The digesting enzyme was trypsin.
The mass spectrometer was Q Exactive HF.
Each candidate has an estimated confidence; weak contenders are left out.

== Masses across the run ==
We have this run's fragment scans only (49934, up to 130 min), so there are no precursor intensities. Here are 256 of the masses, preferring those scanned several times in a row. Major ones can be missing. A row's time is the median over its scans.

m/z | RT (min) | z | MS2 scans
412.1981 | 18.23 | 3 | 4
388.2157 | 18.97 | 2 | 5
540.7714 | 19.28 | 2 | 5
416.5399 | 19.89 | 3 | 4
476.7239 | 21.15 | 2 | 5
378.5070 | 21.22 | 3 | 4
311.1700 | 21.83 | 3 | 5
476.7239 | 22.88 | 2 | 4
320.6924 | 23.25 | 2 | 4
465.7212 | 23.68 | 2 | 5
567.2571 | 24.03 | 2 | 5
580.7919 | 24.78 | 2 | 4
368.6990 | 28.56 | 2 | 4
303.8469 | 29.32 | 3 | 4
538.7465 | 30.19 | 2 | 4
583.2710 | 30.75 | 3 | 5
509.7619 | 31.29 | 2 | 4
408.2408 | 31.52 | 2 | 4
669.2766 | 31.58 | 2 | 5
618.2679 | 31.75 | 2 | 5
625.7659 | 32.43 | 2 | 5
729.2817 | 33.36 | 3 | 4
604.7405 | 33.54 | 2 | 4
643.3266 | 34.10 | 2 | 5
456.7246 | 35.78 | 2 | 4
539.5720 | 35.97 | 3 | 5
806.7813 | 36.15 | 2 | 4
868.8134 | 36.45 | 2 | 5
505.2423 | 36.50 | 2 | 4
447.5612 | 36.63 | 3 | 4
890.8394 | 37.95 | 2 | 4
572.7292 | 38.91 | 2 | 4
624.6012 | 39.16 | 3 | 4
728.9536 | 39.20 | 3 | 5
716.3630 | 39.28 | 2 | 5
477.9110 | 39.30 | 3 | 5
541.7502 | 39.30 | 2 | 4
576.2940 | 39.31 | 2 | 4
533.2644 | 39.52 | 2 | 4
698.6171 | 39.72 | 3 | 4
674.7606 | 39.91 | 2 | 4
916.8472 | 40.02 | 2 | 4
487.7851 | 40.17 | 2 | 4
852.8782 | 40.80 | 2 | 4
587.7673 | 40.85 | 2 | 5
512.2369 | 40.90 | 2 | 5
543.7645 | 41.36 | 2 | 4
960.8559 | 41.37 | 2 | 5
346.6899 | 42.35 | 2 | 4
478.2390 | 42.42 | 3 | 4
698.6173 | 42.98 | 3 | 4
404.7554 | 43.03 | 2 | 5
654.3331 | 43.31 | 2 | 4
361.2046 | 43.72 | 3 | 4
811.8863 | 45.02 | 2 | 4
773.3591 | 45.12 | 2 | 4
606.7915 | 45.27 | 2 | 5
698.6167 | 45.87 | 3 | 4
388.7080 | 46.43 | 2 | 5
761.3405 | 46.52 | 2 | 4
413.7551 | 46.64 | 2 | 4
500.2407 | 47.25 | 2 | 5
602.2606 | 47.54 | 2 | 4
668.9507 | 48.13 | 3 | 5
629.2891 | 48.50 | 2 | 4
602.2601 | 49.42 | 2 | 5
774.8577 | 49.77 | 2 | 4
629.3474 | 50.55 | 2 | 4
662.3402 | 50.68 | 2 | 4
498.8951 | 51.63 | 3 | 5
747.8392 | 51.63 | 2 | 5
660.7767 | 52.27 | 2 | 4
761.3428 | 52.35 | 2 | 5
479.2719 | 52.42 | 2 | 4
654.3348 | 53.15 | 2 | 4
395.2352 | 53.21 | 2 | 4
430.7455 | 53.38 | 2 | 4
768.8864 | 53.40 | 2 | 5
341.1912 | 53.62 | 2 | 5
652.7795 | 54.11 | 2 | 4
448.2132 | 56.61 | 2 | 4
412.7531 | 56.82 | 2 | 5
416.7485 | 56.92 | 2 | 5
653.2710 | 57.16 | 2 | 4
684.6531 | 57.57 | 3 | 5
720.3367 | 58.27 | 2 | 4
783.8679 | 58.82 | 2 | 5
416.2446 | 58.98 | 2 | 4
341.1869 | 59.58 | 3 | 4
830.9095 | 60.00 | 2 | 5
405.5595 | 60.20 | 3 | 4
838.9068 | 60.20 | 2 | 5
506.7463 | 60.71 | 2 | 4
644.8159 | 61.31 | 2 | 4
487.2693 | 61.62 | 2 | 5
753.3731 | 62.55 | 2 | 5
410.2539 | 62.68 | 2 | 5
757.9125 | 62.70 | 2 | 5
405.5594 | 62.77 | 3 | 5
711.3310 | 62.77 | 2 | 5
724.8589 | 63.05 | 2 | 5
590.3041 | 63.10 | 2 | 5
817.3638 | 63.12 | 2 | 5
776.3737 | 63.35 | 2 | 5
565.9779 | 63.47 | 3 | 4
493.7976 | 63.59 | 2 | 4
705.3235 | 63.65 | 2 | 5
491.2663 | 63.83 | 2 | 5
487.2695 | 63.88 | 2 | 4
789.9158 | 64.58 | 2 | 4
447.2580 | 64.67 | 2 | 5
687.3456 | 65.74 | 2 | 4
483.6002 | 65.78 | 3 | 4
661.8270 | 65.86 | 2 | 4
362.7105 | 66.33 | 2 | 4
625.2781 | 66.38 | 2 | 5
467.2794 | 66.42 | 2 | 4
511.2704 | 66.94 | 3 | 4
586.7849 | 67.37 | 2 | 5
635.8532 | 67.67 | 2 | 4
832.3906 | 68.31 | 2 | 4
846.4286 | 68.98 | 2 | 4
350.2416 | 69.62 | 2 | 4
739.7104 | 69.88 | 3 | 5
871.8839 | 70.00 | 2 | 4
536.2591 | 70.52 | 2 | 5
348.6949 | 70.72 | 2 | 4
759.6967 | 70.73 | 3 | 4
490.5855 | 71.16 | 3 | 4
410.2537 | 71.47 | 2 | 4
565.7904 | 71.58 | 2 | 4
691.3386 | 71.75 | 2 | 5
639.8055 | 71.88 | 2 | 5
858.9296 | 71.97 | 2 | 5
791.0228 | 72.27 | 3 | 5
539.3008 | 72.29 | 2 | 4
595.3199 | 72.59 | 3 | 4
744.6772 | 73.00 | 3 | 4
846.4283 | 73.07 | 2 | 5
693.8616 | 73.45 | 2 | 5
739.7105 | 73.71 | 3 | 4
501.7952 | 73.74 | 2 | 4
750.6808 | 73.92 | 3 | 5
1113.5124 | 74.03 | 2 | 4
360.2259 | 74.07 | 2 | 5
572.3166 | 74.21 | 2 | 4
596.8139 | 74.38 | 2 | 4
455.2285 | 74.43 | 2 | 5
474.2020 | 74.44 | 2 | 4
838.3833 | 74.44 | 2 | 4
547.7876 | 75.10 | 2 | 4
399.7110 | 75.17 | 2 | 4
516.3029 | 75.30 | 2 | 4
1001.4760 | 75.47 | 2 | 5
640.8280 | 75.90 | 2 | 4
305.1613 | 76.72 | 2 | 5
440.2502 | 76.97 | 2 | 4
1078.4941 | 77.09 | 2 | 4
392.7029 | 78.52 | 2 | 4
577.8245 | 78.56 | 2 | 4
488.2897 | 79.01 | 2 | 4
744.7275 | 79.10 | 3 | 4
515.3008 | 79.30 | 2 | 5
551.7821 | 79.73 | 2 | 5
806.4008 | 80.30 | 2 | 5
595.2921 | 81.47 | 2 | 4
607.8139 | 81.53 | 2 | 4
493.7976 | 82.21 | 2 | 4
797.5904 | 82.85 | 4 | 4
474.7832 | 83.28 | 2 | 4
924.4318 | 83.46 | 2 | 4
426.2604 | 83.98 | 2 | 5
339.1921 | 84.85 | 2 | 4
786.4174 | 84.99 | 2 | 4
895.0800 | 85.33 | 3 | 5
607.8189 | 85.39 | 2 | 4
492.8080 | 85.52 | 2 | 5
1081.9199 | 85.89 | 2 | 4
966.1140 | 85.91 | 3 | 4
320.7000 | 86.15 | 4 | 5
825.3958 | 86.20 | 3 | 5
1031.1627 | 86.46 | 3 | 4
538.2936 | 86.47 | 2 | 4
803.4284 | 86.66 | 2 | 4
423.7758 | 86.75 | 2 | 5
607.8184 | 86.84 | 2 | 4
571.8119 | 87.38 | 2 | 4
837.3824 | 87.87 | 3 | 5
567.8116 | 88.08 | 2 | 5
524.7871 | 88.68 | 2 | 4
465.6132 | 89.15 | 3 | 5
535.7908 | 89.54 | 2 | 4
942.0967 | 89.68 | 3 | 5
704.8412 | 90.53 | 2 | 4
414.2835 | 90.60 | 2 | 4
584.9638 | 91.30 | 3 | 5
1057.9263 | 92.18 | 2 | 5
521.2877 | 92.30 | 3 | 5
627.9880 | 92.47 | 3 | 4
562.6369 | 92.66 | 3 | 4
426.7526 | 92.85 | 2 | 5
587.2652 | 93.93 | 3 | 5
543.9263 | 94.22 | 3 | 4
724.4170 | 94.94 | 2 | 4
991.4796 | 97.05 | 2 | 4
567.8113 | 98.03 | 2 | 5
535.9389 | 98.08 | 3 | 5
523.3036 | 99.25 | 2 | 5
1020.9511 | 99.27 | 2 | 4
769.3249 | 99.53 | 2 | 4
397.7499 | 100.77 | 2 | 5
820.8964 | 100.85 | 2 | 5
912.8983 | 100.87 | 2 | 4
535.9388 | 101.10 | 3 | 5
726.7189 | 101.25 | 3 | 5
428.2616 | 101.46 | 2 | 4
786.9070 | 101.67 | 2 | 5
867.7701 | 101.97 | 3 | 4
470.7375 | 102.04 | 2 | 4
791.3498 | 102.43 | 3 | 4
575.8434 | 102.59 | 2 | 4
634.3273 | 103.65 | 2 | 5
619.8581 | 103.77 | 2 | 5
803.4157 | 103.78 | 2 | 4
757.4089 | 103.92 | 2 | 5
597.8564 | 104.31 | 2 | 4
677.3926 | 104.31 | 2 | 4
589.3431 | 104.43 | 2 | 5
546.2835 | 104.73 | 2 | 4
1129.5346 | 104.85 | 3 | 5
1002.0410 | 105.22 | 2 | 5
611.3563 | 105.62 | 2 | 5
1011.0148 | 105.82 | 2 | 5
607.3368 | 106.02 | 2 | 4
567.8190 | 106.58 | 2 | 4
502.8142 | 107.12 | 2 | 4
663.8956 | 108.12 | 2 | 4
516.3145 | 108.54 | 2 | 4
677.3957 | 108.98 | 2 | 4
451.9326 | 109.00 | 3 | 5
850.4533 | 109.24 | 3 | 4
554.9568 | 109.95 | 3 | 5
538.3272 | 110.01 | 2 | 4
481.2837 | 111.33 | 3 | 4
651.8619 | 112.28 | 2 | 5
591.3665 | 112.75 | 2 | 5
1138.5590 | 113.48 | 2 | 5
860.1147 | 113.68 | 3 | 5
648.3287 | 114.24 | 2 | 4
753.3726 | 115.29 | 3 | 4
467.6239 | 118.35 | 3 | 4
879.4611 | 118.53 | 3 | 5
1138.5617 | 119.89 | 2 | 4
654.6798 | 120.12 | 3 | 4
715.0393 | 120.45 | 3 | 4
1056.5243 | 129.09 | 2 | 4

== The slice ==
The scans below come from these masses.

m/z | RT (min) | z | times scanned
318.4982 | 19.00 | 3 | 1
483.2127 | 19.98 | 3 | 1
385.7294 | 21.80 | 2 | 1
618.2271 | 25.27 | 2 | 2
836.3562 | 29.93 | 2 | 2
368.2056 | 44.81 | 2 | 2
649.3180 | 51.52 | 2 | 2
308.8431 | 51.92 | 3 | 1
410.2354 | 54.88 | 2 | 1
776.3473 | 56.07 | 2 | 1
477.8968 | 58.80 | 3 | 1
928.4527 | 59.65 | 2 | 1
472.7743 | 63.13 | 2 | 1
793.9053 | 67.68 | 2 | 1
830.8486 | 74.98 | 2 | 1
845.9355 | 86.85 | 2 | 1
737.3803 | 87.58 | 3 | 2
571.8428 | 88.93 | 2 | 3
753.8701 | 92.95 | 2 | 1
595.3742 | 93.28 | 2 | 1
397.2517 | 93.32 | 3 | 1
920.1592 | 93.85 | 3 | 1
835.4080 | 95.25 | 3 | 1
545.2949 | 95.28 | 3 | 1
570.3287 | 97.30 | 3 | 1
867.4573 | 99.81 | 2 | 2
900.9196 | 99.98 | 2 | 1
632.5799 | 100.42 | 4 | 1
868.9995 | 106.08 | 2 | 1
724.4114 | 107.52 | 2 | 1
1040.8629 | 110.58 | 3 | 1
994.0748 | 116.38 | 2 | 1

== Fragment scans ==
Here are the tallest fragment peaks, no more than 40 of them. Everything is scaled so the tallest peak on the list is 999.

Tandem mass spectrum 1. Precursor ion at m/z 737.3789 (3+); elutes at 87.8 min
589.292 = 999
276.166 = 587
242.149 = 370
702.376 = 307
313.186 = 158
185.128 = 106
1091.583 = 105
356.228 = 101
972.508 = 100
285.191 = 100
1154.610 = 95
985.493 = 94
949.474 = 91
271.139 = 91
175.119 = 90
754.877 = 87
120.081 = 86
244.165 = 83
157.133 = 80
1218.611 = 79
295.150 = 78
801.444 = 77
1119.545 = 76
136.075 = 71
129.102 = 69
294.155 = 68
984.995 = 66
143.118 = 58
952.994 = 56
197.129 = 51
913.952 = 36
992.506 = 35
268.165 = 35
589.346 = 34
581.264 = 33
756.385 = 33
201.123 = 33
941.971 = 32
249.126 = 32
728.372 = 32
Annotation:
y1: 175.119
y2: 276.166
y5: 589.292
y5^2: 295.150
y6: 702.376
y7: 801.444
y9: 972.508
y10: 1119.545
y11: 1218.611
y17^2: 913.952
y18^2: 949.474
y19^2: 984.995
b3: 242.149
b4: 313.186
b9: 756.385
b11: 992.506
b12: 1091.583
b16^2: 754.877
y11-CH4SO: 1154.610
y19-CH4SO^2: 952.994
a4: 285.191
internal IA-CO: 157.133
internal IA: 185.128
internal TV: 201.123
internal GNV: 271.139
internal VGH: 294.155
y19^2 iso1: 985.493
ID: AGIAADTVGHVVM(ox)GNVIPTDTR (prob. 99%)

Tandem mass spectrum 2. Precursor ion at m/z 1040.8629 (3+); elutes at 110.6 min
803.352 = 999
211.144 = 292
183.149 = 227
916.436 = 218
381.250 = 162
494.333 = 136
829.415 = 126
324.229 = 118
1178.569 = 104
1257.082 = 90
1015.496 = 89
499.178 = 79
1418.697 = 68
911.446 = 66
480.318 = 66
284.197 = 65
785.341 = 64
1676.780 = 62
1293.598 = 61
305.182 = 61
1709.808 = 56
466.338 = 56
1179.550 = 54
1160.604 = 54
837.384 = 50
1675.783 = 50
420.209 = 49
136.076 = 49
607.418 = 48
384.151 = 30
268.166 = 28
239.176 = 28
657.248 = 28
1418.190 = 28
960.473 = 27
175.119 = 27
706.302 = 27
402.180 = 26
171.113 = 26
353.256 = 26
Annotation:
y3: 305.182
y4: 420.209
y7: 706.302
y8: 803.352
y8^2: 402.180
y9: 916.436
y10: 1015.496
y11: 1178.569
y12: 1293.598
y16: 1675.783
y27^2: 1418.190
b2: 171.113
b3: 284.197
b4: 381.250
b5: 494.333
b6: 607.418
y8-H2O: 785.341
a4: 353.256
a5: 466.338
internal IP-CO: 183.149
internal IP: 211.144
internal GIP: 268.166
internal IPL: 324.229
internal NPDG: 384.151
internal PLIGV: 480.318
internal PGNDD: 499.178
imm. Y: 136.076
y27^2 iso1: 1418.697
y16 iso1: 1676.780
ID: LGIPLIGVVDTNHNPDGIDYVIPGNDDSAK via the M+2 peak (prob. 90%)

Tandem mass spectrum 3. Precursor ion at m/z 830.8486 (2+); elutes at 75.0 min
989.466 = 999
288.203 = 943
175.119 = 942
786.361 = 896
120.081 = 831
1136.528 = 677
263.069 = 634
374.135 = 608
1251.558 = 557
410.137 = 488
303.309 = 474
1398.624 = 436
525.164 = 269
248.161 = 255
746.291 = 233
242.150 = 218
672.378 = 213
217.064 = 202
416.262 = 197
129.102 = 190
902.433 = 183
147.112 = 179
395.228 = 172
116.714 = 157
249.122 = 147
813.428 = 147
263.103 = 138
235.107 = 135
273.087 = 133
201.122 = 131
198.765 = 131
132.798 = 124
Annotation:
y1: 175.119
y2: 288.203
y3: 416.262
y5: 672.378
y7: 902.433
y8: 989.466
y9: 1136.528
y10: 1251.558
y11: 1398.624
b2: 263.069
b3: 410.137
b4: 525.164
internal FS: 235.107
internal QL: 242.150
internal DF: 263.103
imm. F: 120.081
ID: M(ox)DFDFSDDQQQLR (prob. 99%)

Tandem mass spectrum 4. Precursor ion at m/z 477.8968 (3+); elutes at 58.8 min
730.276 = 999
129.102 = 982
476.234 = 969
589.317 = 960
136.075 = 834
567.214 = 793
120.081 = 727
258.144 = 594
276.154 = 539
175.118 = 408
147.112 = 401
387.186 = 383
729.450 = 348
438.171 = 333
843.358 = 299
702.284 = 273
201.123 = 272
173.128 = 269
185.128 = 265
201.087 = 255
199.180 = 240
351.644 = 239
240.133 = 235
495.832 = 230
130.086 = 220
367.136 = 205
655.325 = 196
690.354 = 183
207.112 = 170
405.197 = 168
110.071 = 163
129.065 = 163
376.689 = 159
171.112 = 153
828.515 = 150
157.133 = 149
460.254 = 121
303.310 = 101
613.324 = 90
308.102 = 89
Annotation:
y1: 147.112
y2: 276.154
y3: 405.197
y4: 476.234
y5: 589.317
b4: 367.136
b5: 438.171
b6: 567.214
b7: 730.276
b8: 843.358
y1-H2O: 129.102
y1-NH3: 130.086
y2-H2O: 258.144
y3-H2O: 387.186
a7: 702.284
internal LA-CO: 157.133
internal LA: 185.128
internal AE: 201.087
imm. H: 110.071
imm. Y: 136.075
ID: DGGHAEYLLAEEK (prob. 99%)

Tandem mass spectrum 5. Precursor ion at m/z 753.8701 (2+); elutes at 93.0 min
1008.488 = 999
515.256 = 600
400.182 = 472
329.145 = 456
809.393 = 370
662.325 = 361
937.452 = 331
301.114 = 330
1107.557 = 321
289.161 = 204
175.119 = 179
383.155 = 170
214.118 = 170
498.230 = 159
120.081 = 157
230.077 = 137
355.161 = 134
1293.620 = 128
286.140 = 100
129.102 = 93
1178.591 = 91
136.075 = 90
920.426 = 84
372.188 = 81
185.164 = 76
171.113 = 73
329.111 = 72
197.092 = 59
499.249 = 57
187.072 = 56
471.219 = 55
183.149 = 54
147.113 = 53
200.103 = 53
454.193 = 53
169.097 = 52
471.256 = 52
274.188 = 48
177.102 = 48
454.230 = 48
Annotation:
y1: 175.119
y2: 289.161
y4: 515.256
y5: 662.325
y6: 809.393
y7: 937.452
y8: 1008.488
y9: 1107.557
y10: 1178.591
y11: 1293.620
b2: 214.118
b3: 329.145
b4: 400.182
b5: 499.249
y4-NH3: 498.230
y7-NH3: 920.426
b2-NH3: 197.092
b4-NH3: 383.155
a4: 372.188
a5: 471.256
internal AV: 171.113
internal DA: 187.072
internal AQ: 200.103
internal ND: 230.077
internal DAV: 286.140
internal NDA: 301.114
imm. F: 120.081
ID: VNDAVAQFFPENR (prob. 99%)

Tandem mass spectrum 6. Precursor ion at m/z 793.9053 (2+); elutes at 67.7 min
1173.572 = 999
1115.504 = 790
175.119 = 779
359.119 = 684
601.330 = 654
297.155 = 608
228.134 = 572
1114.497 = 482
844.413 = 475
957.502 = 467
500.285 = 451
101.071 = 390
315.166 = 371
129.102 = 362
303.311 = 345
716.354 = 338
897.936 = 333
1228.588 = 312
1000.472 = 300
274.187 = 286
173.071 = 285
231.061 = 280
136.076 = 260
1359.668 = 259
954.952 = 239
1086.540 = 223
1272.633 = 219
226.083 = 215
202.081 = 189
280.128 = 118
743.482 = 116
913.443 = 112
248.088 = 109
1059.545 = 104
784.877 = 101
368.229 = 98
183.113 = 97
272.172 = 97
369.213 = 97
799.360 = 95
Annotation:
y1: 175.119
y2: 274.187
y4: 500.285
y5: 601.330
y6: 716.354
y7: 844.413
y8: 957.502
y9: 1086.540
y10: 1173.572
y11: 1272.633
y12: 1359.668
b2: 228.134
b3: 315.166
b3-H2O: 297.155
internal NS: 202.081
imm. Q: 101.071
ID: LNSVSELQDTPEVR (prob. 99%)

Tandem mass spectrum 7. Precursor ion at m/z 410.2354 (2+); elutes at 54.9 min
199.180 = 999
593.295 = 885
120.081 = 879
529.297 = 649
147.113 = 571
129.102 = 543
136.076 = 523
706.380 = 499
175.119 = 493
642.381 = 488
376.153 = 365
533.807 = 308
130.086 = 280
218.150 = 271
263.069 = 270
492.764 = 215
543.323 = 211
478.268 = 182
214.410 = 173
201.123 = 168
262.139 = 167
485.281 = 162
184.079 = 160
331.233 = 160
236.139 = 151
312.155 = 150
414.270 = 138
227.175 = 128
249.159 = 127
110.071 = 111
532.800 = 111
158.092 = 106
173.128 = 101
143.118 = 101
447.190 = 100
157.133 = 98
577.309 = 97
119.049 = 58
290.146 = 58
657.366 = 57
Annotation:
y1: 147.113
y2: 218.150
y3: 331.233
y4: 478.268
y5: 593.295
y6: 706.380
b2: 227.175
y1-H2O: 129.102
y1-NH3: 130.086
y2-NH3: 201.123
y4-CH4SO: 414.270
y5-CH4SO: 529.297
y6-CH4SO: 642.381
a2: 199.180
internal LDM(ox): 376.153
internal DM(ox)LA: 447.190
ID: LLDM(ox)LAK (prob. 99%)

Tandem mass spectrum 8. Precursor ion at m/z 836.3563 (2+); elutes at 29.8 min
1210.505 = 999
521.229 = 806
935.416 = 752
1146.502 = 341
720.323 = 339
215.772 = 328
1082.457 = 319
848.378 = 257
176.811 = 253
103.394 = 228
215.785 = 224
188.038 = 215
Annotation:
y5: 521.229
y7: 720.323
y8: 848.378
y9: 935.416
y10: 1082.457
y12: 1210.505
y12-CH4SO: 1146.502
ID: GM(ox)GSLGAM(ox)SQAQGSSDR (prob. 90%)

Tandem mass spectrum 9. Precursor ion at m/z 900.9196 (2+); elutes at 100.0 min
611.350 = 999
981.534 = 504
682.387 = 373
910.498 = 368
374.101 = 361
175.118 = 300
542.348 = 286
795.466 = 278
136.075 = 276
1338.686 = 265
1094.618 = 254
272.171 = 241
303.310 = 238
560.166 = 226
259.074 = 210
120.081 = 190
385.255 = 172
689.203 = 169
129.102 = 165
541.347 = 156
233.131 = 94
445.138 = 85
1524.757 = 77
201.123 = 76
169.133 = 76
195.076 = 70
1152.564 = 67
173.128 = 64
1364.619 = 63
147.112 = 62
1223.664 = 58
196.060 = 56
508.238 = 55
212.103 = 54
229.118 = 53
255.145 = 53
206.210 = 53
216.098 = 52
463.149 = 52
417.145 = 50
Annotation:
y1: 175.118
y2: 272.171
y3: 385.255
y5: 611.350
y6: 682.387
y7: 795.466
y8: 910.498
y9: 981.534
y10: 1094.618
y11: 1223.664
y12: 1338.686
y14: 1524.757
b4: 463.149
y2-NH3: 255.145
b2-H2O: 259.074
b3-H2O: 374.101
b4-H2O: 445.138
b5-H2O: 560.166
b6-H2O: 689.203
internal DL-CO: 201.123
internal DL: 229.118
ID: EM(ox)DADELADLAPELPR (prob. 99%)

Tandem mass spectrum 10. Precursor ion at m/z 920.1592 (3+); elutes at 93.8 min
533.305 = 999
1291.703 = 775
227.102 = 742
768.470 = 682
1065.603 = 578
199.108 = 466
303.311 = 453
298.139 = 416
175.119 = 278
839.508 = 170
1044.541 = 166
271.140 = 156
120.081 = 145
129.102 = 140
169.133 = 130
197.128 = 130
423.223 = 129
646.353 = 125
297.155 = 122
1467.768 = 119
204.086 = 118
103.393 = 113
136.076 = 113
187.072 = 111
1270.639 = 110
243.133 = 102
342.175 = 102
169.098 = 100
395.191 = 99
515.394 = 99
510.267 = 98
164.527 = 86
Annotation: no ion series assigned
ID: unknown

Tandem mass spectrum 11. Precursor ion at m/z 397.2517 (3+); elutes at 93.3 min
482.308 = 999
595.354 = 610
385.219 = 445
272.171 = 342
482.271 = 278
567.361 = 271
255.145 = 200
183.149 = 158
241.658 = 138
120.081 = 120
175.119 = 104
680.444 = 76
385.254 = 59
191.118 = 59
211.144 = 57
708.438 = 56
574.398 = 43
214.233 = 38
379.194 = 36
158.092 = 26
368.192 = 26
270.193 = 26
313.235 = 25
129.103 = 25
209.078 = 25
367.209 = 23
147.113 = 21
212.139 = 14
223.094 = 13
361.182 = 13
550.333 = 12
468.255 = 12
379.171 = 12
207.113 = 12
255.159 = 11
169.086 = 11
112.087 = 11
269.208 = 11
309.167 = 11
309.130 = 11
Annotation:
y1: 175.119
y2: 272.171
y3: 385.254
y4: 482.308
y4^2: 241.658
b2: 270.193
b3: 385.219
b4: 482.271
b5: 595.354
b6: 708.438
y1-NH3: 158.092
y2-NH3: 255.145
b3-H2O: 367.209
b3-NH3: 368.192
a5: 567.361
a6: 680.444
internal PL-CO: 183.149
internal PL: 211.144
imm. R-NH3: 112.087
ID: RLDPLLPIPR (prob. 99%)

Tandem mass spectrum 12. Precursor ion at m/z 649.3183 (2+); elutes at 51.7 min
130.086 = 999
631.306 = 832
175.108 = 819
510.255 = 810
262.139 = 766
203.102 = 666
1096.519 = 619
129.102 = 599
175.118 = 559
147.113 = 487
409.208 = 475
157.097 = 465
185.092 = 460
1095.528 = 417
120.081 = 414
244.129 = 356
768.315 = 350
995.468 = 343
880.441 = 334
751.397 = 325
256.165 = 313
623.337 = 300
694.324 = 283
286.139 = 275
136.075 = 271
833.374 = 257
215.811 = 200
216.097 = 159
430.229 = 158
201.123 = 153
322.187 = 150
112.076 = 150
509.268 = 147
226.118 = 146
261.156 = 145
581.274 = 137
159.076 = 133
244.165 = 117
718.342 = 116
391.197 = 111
Annotation:
y1: 147.113
y2: 262.139
y3: 409.208
y4: 510.255
y5: 623.337
y6: 751.397
y7: 880.441
y9: 1095.528
b2: 203.102
y1-H2O: 129.102
y1-NH3: 130.086
y2-H2O: 244.129
y3-H2O: 391.197
b2-H2O: 185.092
b3-H2O: 286.139
a2: 175.108
internal TN: 216.097
imm. F: 120.081
ID: TTTNEQITFN(deam)K (prob. 95%)

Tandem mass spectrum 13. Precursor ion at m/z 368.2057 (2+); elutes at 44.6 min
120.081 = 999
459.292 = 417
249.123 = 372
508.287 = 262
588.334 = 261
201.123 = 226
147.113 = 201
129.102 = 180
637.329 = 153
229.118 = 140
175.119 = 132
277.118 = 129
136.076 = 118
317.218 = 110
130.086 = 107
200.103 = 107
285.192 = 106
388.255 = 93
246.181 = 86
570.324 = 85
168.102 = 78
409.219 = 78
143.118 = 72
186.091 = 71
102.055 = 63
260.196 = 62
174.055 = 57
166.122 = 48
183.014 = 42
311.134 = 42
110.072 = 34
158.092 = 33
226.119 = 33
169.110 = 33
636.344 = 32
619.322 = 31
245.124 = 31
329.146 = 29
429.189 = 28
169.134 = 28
Annotation:
y1: 147.113
y2: 260.196
y3: 317.218
y4: 388.255
y5: 459.292
y6: 588.334
b2: 277.118
y1-H2O: 129.102
y1-NH3: 130.086
y6-H2O: 570.324
a2: 249.123
internal AAG: 200.103
internal EAAG: 329.146
imm. E: 102.055
imm. F: 120.081
ID: FEAAGLK (prob. 99%)

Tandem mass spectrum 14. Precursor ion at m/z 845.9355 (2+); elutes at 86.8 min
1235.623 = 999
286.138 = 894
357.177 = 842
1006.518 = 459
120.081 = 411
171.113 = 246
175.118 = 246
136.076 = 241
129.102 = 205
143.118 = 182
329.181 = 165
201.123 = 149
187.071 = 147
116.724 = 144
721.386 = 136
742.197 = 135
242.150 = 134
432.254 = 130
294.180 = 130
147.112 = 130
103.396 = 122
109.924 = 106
Annotation:
y1: 147.112
y2: 294.180
y6: 721.386
y9: 1006.518
y11: 1235.623
b2: 171.113
b3: 286.138
b4: 357.177
y1-H2O: 129.102
a2: 143.118
a4: 329.181
internal DA: 187.071
internal VT: 201.123
imm. F: 120.081
ID: AVDAVTQGEVGQEIFK (prob. 99%)

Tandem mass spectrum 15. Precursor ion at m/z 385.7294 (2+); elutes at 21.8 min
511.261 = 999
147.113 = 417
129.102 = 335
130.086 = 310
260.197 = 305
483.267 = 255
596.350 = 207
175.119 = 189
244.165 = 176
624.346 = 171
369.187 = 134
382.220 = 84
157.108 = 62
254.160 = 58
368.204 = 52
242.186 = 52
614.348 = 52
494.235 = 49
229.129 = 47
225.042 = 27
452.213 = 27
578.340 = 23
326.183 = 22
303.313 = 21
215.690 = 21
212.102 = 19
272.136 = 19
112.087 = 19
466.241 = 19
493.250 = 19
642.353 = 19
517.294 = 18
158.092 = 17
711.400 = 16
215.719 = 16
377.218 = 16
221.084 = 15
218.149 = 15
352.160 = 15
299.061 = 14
Annotation:
y1: 147.113
y2: 260.197
y5: 517.294
y6: 614.348
b2: 254.160
b4: 382.220
b5: 511.261
b6: 624.346
y1-H2O: 129.102
y1-NH3: 130.086
y2-H2O: 242.186
b5-H2O: 493.250
b5-NH3: 494.235
a5: 483.267
a6: 596.350
precursor-NH3^2: 377.218
imm. R-NH3: 112.087
ID: RPGAEIK (prob. 99%)

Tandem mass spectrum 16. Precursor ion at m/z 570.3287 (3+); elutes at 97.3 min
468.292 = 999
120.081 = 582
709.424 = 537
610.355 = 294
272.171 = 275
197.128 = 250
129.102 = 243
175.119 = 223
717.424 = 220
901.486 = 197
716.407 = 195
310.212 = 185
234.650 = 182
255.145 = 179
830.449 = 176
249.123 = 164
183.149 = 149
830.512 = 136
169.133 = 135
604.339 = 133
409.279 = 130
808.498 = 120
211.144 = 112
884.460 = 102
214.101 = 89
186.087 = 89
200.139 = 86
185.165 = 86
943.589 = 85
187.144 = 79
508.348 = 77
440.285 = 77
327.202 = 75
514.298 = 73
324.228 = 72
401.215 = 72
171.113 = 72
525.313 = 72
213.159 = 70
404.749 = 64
Annotation:
y1: 175.119
y2: 272.171
y4: 468.292
y4^2: 234.650
y6: 716.407
y7: 830.449
y8: 901.486
b6: 610.355
b7: 709.424
b8: 808.498
b8^2: 404.749
y2-NH3: 255.145
y8-NH3: 884.460
internal PV-CO: 169.133
internal VA: 171.113
internal VL-CO: 185.165
internal AN: 186.087
internal PV: 197.128
internal VL: 213.159
internal FT: 249.123
internal PVL: 310.212
internal PVLV: 409.279
internal PVLVV: 508.348
imm. F: 120.081
ID: DGKPVLVVANFTPVPR (prob. 99%)

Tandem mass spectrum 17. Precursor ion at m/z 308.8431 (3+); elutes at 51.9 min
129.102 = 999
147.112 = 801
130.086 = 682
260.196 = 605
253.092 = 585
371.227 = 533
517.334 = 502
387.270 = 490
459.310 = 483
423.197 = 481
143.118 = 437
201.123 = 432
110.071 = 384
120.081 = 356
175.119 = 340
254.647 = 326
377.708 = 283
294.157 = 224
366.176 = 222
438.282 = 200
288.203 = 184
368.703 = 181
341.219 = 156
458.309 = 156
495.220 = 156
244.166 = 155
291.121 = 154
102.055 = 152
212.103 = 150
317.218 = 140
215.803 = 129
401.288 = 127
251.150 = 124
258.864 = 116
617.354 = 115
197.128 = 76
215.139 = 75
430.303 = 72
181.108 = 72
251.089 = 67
Annotation:
y1: 147.112
y2: 260.196
y5: 617.354
y6^2: 377.708
b4: 423.197
b4^2: 212.103
y1-H2O: 129.102
y1-NH3: 130.086
y3-H2O: 371.227
y6-H2O^2: 368.703
a2: 143.118
internal IHD: 366.176
internal HDLE: 495.220
imm. E: 102.055
imm. H: 110.071
ID: GIHDLELK (prob. 50%); or GLHDLELK (prob. 50%)

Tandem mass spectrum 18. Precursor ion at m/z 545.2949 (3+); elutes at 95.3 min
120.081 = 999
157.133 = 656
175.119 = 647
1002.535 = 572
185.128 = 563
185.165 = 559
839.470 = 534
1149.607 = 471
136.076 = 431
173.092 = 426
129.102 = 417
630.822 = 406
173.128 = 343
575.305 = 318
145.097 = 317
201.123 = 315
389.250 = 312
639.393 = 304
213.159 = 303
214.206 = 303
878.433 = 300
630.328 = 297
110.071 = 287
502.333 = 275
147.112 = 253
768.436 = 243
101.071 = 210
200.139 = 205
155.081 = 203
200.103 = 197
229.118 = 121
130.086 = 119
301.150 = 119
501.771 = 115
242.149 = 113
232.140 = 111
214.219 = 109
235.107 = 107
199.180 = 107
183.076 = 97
Annotation:
y1: 175.119
y3: 389.250
y4: 502.333
y5: 639.393
y6: 768.436
y7: 839.470
y8: 1002.535
y8^2: 501.771
y9: 1149.607
y9^2: 575.305
b2: 185.128
y10-H2O^2: 630.328
y10-NH3^2: 630.822
a2: 157.133
internal AT-CO: 145.097
internal AT-H2O: 155.081
internal AT: 173.092
internal AQ: 200.103
internal YA: 235.107
internal TAQ: 301.150
imm. Q: 101.071
imm. H: 110.071
imm. F: 120.081
imm. Y: 136.076
ID: LATAQFYAEHILTR (prob. 99%)

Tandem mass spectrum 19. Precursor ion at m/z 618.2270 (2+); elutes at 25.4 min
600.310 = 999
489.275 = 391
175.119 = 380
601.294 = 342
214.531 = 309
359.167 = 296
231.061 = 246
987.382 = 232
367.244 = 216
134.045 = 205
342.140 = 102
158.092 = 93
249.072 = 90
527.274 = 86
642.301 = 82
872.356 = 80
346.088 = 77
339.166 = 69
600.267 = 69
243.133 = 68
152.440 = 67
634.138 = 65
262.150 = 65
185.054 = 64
Annotation: no ion series assigned
ID: no reliable match

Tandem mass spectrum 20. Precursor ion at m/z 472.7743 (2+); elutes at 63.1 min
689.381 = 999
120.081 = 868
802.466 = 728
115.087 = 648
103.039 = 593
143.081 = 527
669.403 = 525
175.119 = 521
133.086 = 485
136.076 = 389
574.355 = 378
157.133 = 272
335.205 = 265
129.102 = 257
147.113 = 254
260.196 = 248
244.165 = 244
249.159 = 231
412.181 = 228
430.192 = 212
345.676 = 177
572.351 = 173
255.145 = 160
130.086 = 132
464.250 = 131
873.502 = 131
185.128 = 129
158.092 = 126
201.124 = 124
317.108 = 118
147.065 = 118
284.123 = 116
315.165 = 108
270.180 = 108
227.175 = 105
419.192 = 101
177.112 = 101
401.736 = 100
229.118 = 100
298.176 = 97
Annotation:
y1: 147.113
y2: 260.196
y5: 574.355
y6: 689.381
y7: 802.466
y7^2: 401.736
y8: 873.502
b2: 143.081
y1-H2O: 129.102
y1-NH3: 130.086
a2: 115.087
internal NSI: 315.165
internal DNS: 317.108
internal LDNS: 430.192
ID: AALDNSILK (prob. 99%)

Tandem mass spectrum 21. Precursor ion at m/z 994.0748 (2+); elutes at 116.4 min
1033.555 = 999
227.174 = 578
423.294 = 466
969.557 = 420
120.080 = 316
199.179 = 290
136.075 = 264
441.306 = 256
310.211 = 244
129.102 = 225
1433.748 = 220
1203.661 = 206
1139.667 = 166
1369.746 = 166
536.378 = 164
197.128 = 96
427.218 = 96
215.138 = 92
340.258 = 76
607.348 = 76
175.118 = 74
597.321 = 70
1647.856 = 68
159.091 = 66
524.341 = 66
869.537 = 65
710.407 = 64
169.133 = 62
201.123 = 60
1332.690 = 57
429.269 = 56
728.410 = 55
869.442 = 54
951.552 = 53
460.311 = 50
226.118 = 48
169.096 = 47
Annotation:
y4: 460.311
y5: 607.348
y9: 1033.555
y11: 1203.661
y12: 1332.690
y13: 1433.748
b2: 227.174
b3: 340.258
b4: 441.306
y1-H2O: 129.102
y9-CH4SO: 969.557
y11-CH4SO: 1139.667
y13-CH4SO: 1369.746
b4-H2O: 423.294
b5-H2O: 536.378
a2: 199.179
internal IT-H2O: 197.128
internal TV: 201.123
internal IT: 215.138
internal PTLD: 427.218
internal ITIT: 429.269
ID: LIITITEGIPTLDM(ox)LTVK (prob. 99%)

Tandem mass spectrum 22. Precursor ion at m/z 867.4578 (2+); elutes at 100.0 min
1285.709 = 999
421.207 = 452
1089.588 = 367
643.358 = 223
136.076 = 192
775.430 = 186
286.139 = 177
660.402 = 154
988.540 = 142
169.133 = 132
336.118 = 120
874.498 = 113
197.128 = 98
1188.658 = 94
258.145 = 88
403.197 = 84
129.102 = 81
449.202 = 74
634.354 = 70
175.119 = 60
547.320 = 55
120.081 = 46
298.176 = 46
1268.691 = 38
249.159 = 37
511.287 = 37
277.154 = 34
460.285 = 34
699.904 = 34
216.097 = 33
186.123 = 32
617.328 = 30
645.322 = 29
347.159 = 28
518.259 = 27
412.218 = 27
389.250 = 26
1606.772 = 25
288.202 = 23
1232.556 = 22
Annotation:
y1: 175.119
y2: 288.202
y3: 389.250
y4: 460.285
y5: 547.320
y6: 660.402
y7: 775.430
y8: 874.498
y9: 988.540
y10: 1089.588
y11: 1188.658
y12: 1285.709
y12^2: 643.358
y13^2: 699.904
b3: 336.118
b4: 449.202
b6: 645.322
y12-NH3: 1268.691
y12-H2O^2: 634.354
a4: 421.207
a6: 617.328
internal PV-CO: 169.133
internal PV: 197.128
internal TN: 216.097
internal DGL: 286.139
internal PVT: 298.176
internal PVTN: 412.218
internal PVTNV: 511.287
imm. Y: 136.076
ID: YDGLPVTNVN(deam)LSATLR (prob. 99%)

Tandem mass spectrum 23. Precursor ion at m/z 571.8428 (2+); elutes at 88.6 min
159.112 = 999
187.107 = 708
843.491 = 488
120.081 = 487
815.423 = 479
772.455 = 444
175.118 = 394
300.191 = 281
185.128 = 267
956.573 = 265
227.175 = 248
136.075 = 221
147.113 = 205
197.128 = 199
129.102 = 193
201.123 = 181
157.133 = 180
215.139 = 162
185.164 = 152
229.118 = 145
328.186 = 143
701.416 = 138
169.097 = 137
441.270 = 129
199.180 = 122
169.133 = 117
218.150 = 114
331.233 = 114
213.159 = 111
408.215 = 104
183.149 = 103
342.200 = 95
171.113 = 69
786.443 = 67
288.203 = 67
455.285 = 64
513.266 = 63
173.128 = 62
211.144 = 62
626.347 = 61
Annotation:
y1: 147.113
y2: 218.150
y3: 331.233
y6: 701.416
y7: 772.455
y8: 843.491
y9: 956.573
b2: 187.107
b3: 300.191
y1-H2O: 129.102
y2-NH3: 201.123
b2-H2O: 169.097
a2: 159.112
internal LA-CO: 157.133
internal LA: 185.128
internal VL-CO: 185.164
internal LL-CO: 199.180
internal VL: 213.159
internal LL: 227.175
ID: SVLAAQELLAK (prob. 99%)

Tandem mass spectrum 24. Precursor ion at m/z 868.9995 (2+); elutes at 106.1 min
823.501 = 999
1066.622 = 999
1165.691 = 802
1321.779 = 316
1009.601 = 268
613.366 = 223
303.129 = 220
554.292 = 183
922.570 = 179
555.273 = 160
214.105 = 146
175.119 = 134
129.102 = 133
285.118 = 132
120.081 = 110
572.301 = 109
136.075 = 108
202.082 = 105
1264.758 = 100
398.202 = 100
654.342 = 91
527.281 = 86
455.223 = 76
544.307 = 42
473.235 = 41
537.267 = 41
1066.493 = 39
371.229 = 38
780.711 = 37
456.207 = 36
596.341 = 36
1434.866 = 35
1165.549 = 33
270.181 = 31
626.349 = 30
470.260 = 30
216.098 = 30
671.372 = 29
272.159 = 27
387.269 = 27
Annotation:
y1: 175.119
y3: 387.269
y5: 613.366
y7: 823.501
y8: 922.570
y9: 1009.601
y10: 1066.622
y11: 1165.691
y12: 1264.758
y13: 1321.779
y14: 1434.866
b2: 202.082
b3: 303.129
b5: 473.235
b6: 572.301
b7: 671.372
y5-NH3: 596.341
b3-H2O: 285.118
b4-H2O: 398.202
b5-H2O: 455.223
b5-NH3: 456.207
b6-H2O: 554.292
b6-NH3: 555.273
b7-NH3: 654.342
a6: 544.307
internal NT: 216.098
internal LGV: 270.181
internal TLG: 272.159
internal TLGV: 371.229
ID: SNTLGVVGSVPIPEVIR (prob. 99%)

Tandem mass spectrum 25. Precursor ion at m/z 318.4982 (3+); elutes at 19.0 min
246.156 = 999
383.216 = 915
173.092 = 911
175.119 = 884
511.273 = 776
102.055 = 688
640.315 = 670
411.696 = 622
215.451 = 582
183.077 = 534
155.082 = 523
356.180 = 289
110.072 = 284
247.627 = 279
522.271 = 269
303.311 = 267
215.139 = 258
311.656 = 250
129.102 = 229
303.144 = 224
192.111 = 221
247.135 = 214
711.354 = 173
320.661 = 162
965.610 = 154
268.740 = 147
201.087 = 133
Annotation:
y1: 175.119
y2: 246.156
y3: 383.216
y3^2: 192.111
y4: 511.273
y5: 640.315
y5^2: 320.661
y6: 711.354
y6^2: 356.180
y4-NH3^2: 247.627
y5-H2O^2: 311.656
y7-H2O^2: 411.696
a2: 215.139
internal EA-CO: 173.092
internal EA-H2O: 183.077
internal EA: 201.087
imm. E: 102.055
imm. H: 110.072
ID: IEAEQHAR (prob. 99%)

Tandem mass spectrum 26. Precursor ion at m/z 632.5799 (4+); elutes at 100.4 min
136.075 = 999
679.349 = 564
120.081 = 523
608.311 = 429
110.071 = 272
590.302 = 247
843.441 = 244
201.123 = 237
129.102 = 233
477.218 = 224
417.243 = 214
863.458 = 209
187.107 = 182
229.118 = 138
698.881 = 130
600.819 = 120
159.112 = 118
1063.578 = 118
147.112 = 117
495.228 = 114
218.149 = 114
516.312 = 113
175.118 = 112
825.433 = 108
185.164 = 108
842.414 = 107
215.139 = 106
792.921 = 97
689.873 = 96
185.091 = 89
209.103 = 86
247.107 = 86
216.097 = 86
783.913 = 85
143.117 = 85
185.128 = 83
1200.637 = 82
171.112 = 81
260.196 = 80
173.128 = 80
Annotation:
y1: 147.112
y2: 218.149
y4: 417.243
y5: 516.312
y8: 863.458
y10: 1063.578
y11: 1200.637
y11^2: 600.819
y13^2: 698.881
y15^2: 792.921
y16^2: 843.441
b2: 209.103
b5: 495.228
b6: 608.311
b7: 679.349
b8: 842.414
y1-H2O: 129.102
y2-NH3: 201.123
y13-H2O^2: 689.873
y15-H2O^2: 783.913
b5-H2O: 477.218
b6-H2O: 590.302
internal VA-CO: 143.117
internal VA: 171.112
internal SP: 185.091
internal IA: 185.128
internal TI: 215.139
internal VE: 229.118
imm. H: 110.071
imm. F: 120.081
imm. Y: 136.075
ID: HAQGTIAYTTSPVHTVEAFVAQAK (prob. 99%)

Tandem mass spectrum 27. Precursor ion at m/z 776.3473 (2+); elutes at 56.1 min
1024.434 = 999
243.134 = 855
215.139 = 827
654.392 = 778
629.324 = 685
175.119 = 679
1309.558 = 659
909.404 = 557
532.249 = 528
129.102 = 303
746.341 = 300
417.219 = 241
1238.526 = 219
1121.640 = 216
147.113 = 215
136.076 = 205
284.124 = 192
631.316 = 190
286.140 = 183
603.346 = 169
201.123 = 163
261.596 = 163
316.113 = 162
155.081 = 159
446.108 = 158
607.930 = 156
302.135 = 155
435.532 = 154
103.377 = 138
Annotation:
y1: 175.119
y3: 417.219
y4: 532.249
y5: 631.316
y6: 746.341
y7: 909.404
y8: 1024.434
y10: 1238.526
y11: 1309.558
b2: 243.134
a2: 215.139
internal ADV: 286.140
internal EAD: 316.113
imm. Y: 136.076
ID: IEADVDYN(deam)VDNQR (prob. 99%)

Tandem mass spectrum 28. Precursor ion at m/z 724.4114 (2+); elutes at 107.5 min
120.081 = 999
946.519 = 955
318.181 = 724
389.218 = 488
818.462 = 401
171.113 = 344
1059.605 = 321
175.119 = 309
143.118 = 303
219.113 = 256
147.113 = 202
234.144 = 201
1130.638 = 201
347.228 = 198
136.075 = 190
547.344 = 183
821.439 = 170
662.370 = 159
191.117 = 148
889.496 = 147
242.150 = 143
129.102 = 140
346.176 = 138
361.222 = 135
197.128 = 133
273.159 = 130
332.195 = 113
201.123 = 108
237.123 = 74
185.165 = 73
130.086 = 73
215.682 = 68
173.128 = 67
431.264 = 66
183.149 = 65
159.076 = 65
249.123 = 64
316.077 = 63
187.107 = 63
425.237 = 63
Annotation:
y1: 147.113
y2: 234.144
y3: 347.228
y5: 547.344
y6: 662.370
y8: 818.462
y9: 889.496
y10: 946.519
y11: 1059.605
y12: 1130.638
b2: 171.113
b3: 318.181
b4: 389.218
y1-H2O: 129.102
y1-NH3: 130.086
a2: 143.118
a4: 361.222
internal SI-CO: 173.128
internal FA-CO: 191.117
internal SI: 201.123
internal FA: 219.113
internal ALG: 242.150
internal FAL: 332.195
internal VFAL: 431.264
imm. F: 120.081
ID: AVFALGAGVDSILSK (prob. 99%)

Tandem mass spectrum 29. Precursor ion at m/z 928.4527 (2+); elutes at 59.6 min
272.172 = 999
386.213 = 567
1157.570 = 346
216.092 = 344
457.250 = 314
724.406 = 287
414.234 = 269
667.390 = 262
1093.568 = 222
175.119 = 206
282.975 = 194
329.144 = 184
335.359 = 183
Annotation:
y1: 175.119
y2: 272.172
y3: 386.213
y4: 457.250
y6: 667.390
y7: 724.406
y11: 1157.570
b4: 329.144
y11-CH4SO: 1093.568
ID: VGN(deam)GLEQGTQM(ox)GPLANPR (prob. 85%)

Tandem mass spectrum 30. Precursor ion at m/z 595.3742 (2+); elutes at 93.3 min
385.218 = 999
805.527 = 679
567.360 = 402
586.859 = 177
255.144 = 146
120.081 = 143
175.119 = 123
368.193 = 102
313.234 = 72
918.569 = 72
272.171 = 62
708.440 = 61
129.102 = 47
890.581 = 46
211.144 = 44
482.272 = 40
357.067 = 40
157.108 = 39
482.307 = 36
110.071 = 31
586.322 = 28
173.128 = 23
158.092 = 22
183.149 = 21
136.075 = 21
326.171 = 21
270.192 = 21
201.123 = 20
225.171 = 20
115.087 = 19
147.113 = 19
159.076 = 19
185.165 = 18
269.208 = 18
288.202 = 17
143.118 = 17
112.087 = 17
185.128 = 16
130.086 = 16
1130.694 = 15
Same neutral mass as scan 11, in a different charge state and at about the same time. Recurring here: scan 11's b2, b3, b4, b6, y1, y2 and y4.
Annotation:
y1: 175.119
y2: 272.171
y4: 482.307
y7: 805.527
b2: 270.192
b3: 385.218
b4: 482.272
b6: 708.440
b8: 918.569
y1-H2O: 157.108
y1-NH3: 158.092
y2-NH3: 255.144
b3-NH3: 368.193
a8: 890.581
precursor-NH3^2: 586.859
internal PL-CO: 183.149
internal PL: 211.144
internal LDP: 326.171
imm. R-NH3: 112.087
ID: RLDPLLPIPR (prob. 99%)

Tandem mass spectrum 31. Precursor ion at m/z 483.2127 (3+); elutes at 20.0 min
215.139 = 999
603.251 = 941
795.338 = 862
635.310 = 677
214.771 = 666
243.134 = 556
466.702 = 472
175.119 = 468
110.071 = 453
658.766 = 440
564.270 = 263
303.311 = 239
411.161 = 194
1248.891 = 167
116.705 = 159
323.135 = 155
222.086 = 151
Annotation:
y1: 175.119
y5: 564.270
y6: 635.310
y7: 795.338
y8^2: 466.702
y11^2: 603.251
b2: 243.134
y12-H2O^2: 658.766
a2: 215.139
internal SGEH: 411.161
imm. H: 110.071
ID: LESGEHC(cam)ASTSNR (prob. 99%)

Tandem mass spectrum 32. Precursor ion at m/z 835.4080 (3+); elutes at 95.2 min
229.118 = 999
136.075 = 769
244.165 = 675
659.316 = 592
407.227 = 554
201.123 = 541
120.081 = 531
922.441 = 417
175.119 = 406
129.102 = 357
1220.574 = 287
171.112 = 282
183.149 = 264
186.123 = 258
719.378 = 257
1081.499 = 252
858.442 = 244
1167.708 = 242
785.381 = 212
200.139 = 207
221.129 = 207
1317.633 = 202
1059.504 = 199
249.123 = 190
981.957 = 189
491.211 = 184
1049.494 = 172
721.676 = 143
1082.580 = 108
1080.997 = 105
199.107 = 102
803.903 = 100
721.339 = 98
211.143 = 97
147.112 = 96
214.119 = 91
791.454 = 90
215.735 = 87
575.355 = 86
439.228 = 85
Annotation:
y1: 175.119
y7: 922.441
y8: 1059.504
y13^2: 785.381
y16^2: 981.957
y18^2: 1080.997
b2: 229.118
y7-CH4SO: 858.442
a2: 201.123
internal PTYE: 491.211
imm. F: 120.081
imm. Y: 136.075
y18^2 iso1: 1081.499
ID: VEIPTYETGPQDIHPM(ox)FLENR via the M+2 peak (prob. 85%); or VEIPTYETGPQDIHP(ox)MFLENR via the M+2 peak (prob. 5%)

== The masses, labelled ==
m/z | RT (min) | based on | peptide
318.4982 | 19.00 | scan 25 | IEAEQHAR
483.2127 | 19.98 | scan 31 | LESGEHC(cam)ASTSNR
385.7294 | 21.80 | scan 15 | RPGAEIK
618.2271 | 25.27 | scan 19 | unlabelled
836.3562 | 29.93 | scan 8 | GM(ox)GSLGAM(ox)SQAQGSSDR
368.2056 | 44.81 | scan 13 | FEAAGLK
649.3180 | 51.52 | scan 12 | TTTNEQITFN(deam)K
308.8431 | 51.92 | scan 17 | GIHDLELK (I or L uncertain)
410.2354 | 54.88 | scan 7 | LLDM(ox)LAK
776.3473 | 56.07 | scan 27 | IEADVDYN(deam)VDNQR
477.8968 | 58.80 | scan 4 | DGGHAEYLLAEEK
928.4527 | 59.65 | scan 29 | VGN(deam)GLEQGTQM(ox)GPLANPR
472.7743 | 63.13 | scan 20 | AALDNSILK
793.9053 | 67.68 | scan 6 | LNSVSELQDTPEVR
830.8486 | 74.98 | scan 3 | M(ox)DFDFSDDQQQLR
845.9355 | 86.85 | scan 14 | AVDAVTQGEVGQEIFK
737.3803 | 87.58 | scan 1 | AGIAADTVGHVVM(ox)GNVIPTDTR
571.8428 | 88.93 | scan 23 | SVLAAQELLAK
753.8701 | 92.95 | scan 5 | VNDAVAQFFPENR
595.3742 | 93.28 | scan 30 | RLDPLLPIPR
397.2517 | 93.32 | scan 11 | RLDPLLPIPR
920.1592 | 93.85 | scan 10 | unlabelled
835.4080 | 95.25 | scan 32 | VEIPTYETGPQDIHPM(ox)FLENR via the M+2 peak (site uncertain)
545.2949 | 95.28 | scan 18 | LATAQFYAEHILTR
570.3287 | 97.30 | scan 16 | DGKPVLVVANFTPVPR
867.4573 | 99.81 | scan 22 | YDGLPVTNVN(deam)LSATLR
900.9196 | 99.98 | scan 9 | EM(ox)DADELADLAPELPR
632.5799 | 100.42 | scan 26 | HAQGTIAYTTSPVHTVEAFVAQAK
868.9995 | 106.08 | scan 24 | SNTLGVVGSVPIPEVIR
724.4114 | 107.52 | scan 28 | AVFALGAGVDSILSK
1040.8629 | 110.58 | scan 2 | LGIPLIGVVDTNHNPDGIDYVIPGNDDSAK via the M+2 peak
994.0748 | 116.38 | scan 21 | LIITITEGIPTLDM(ox)LTVK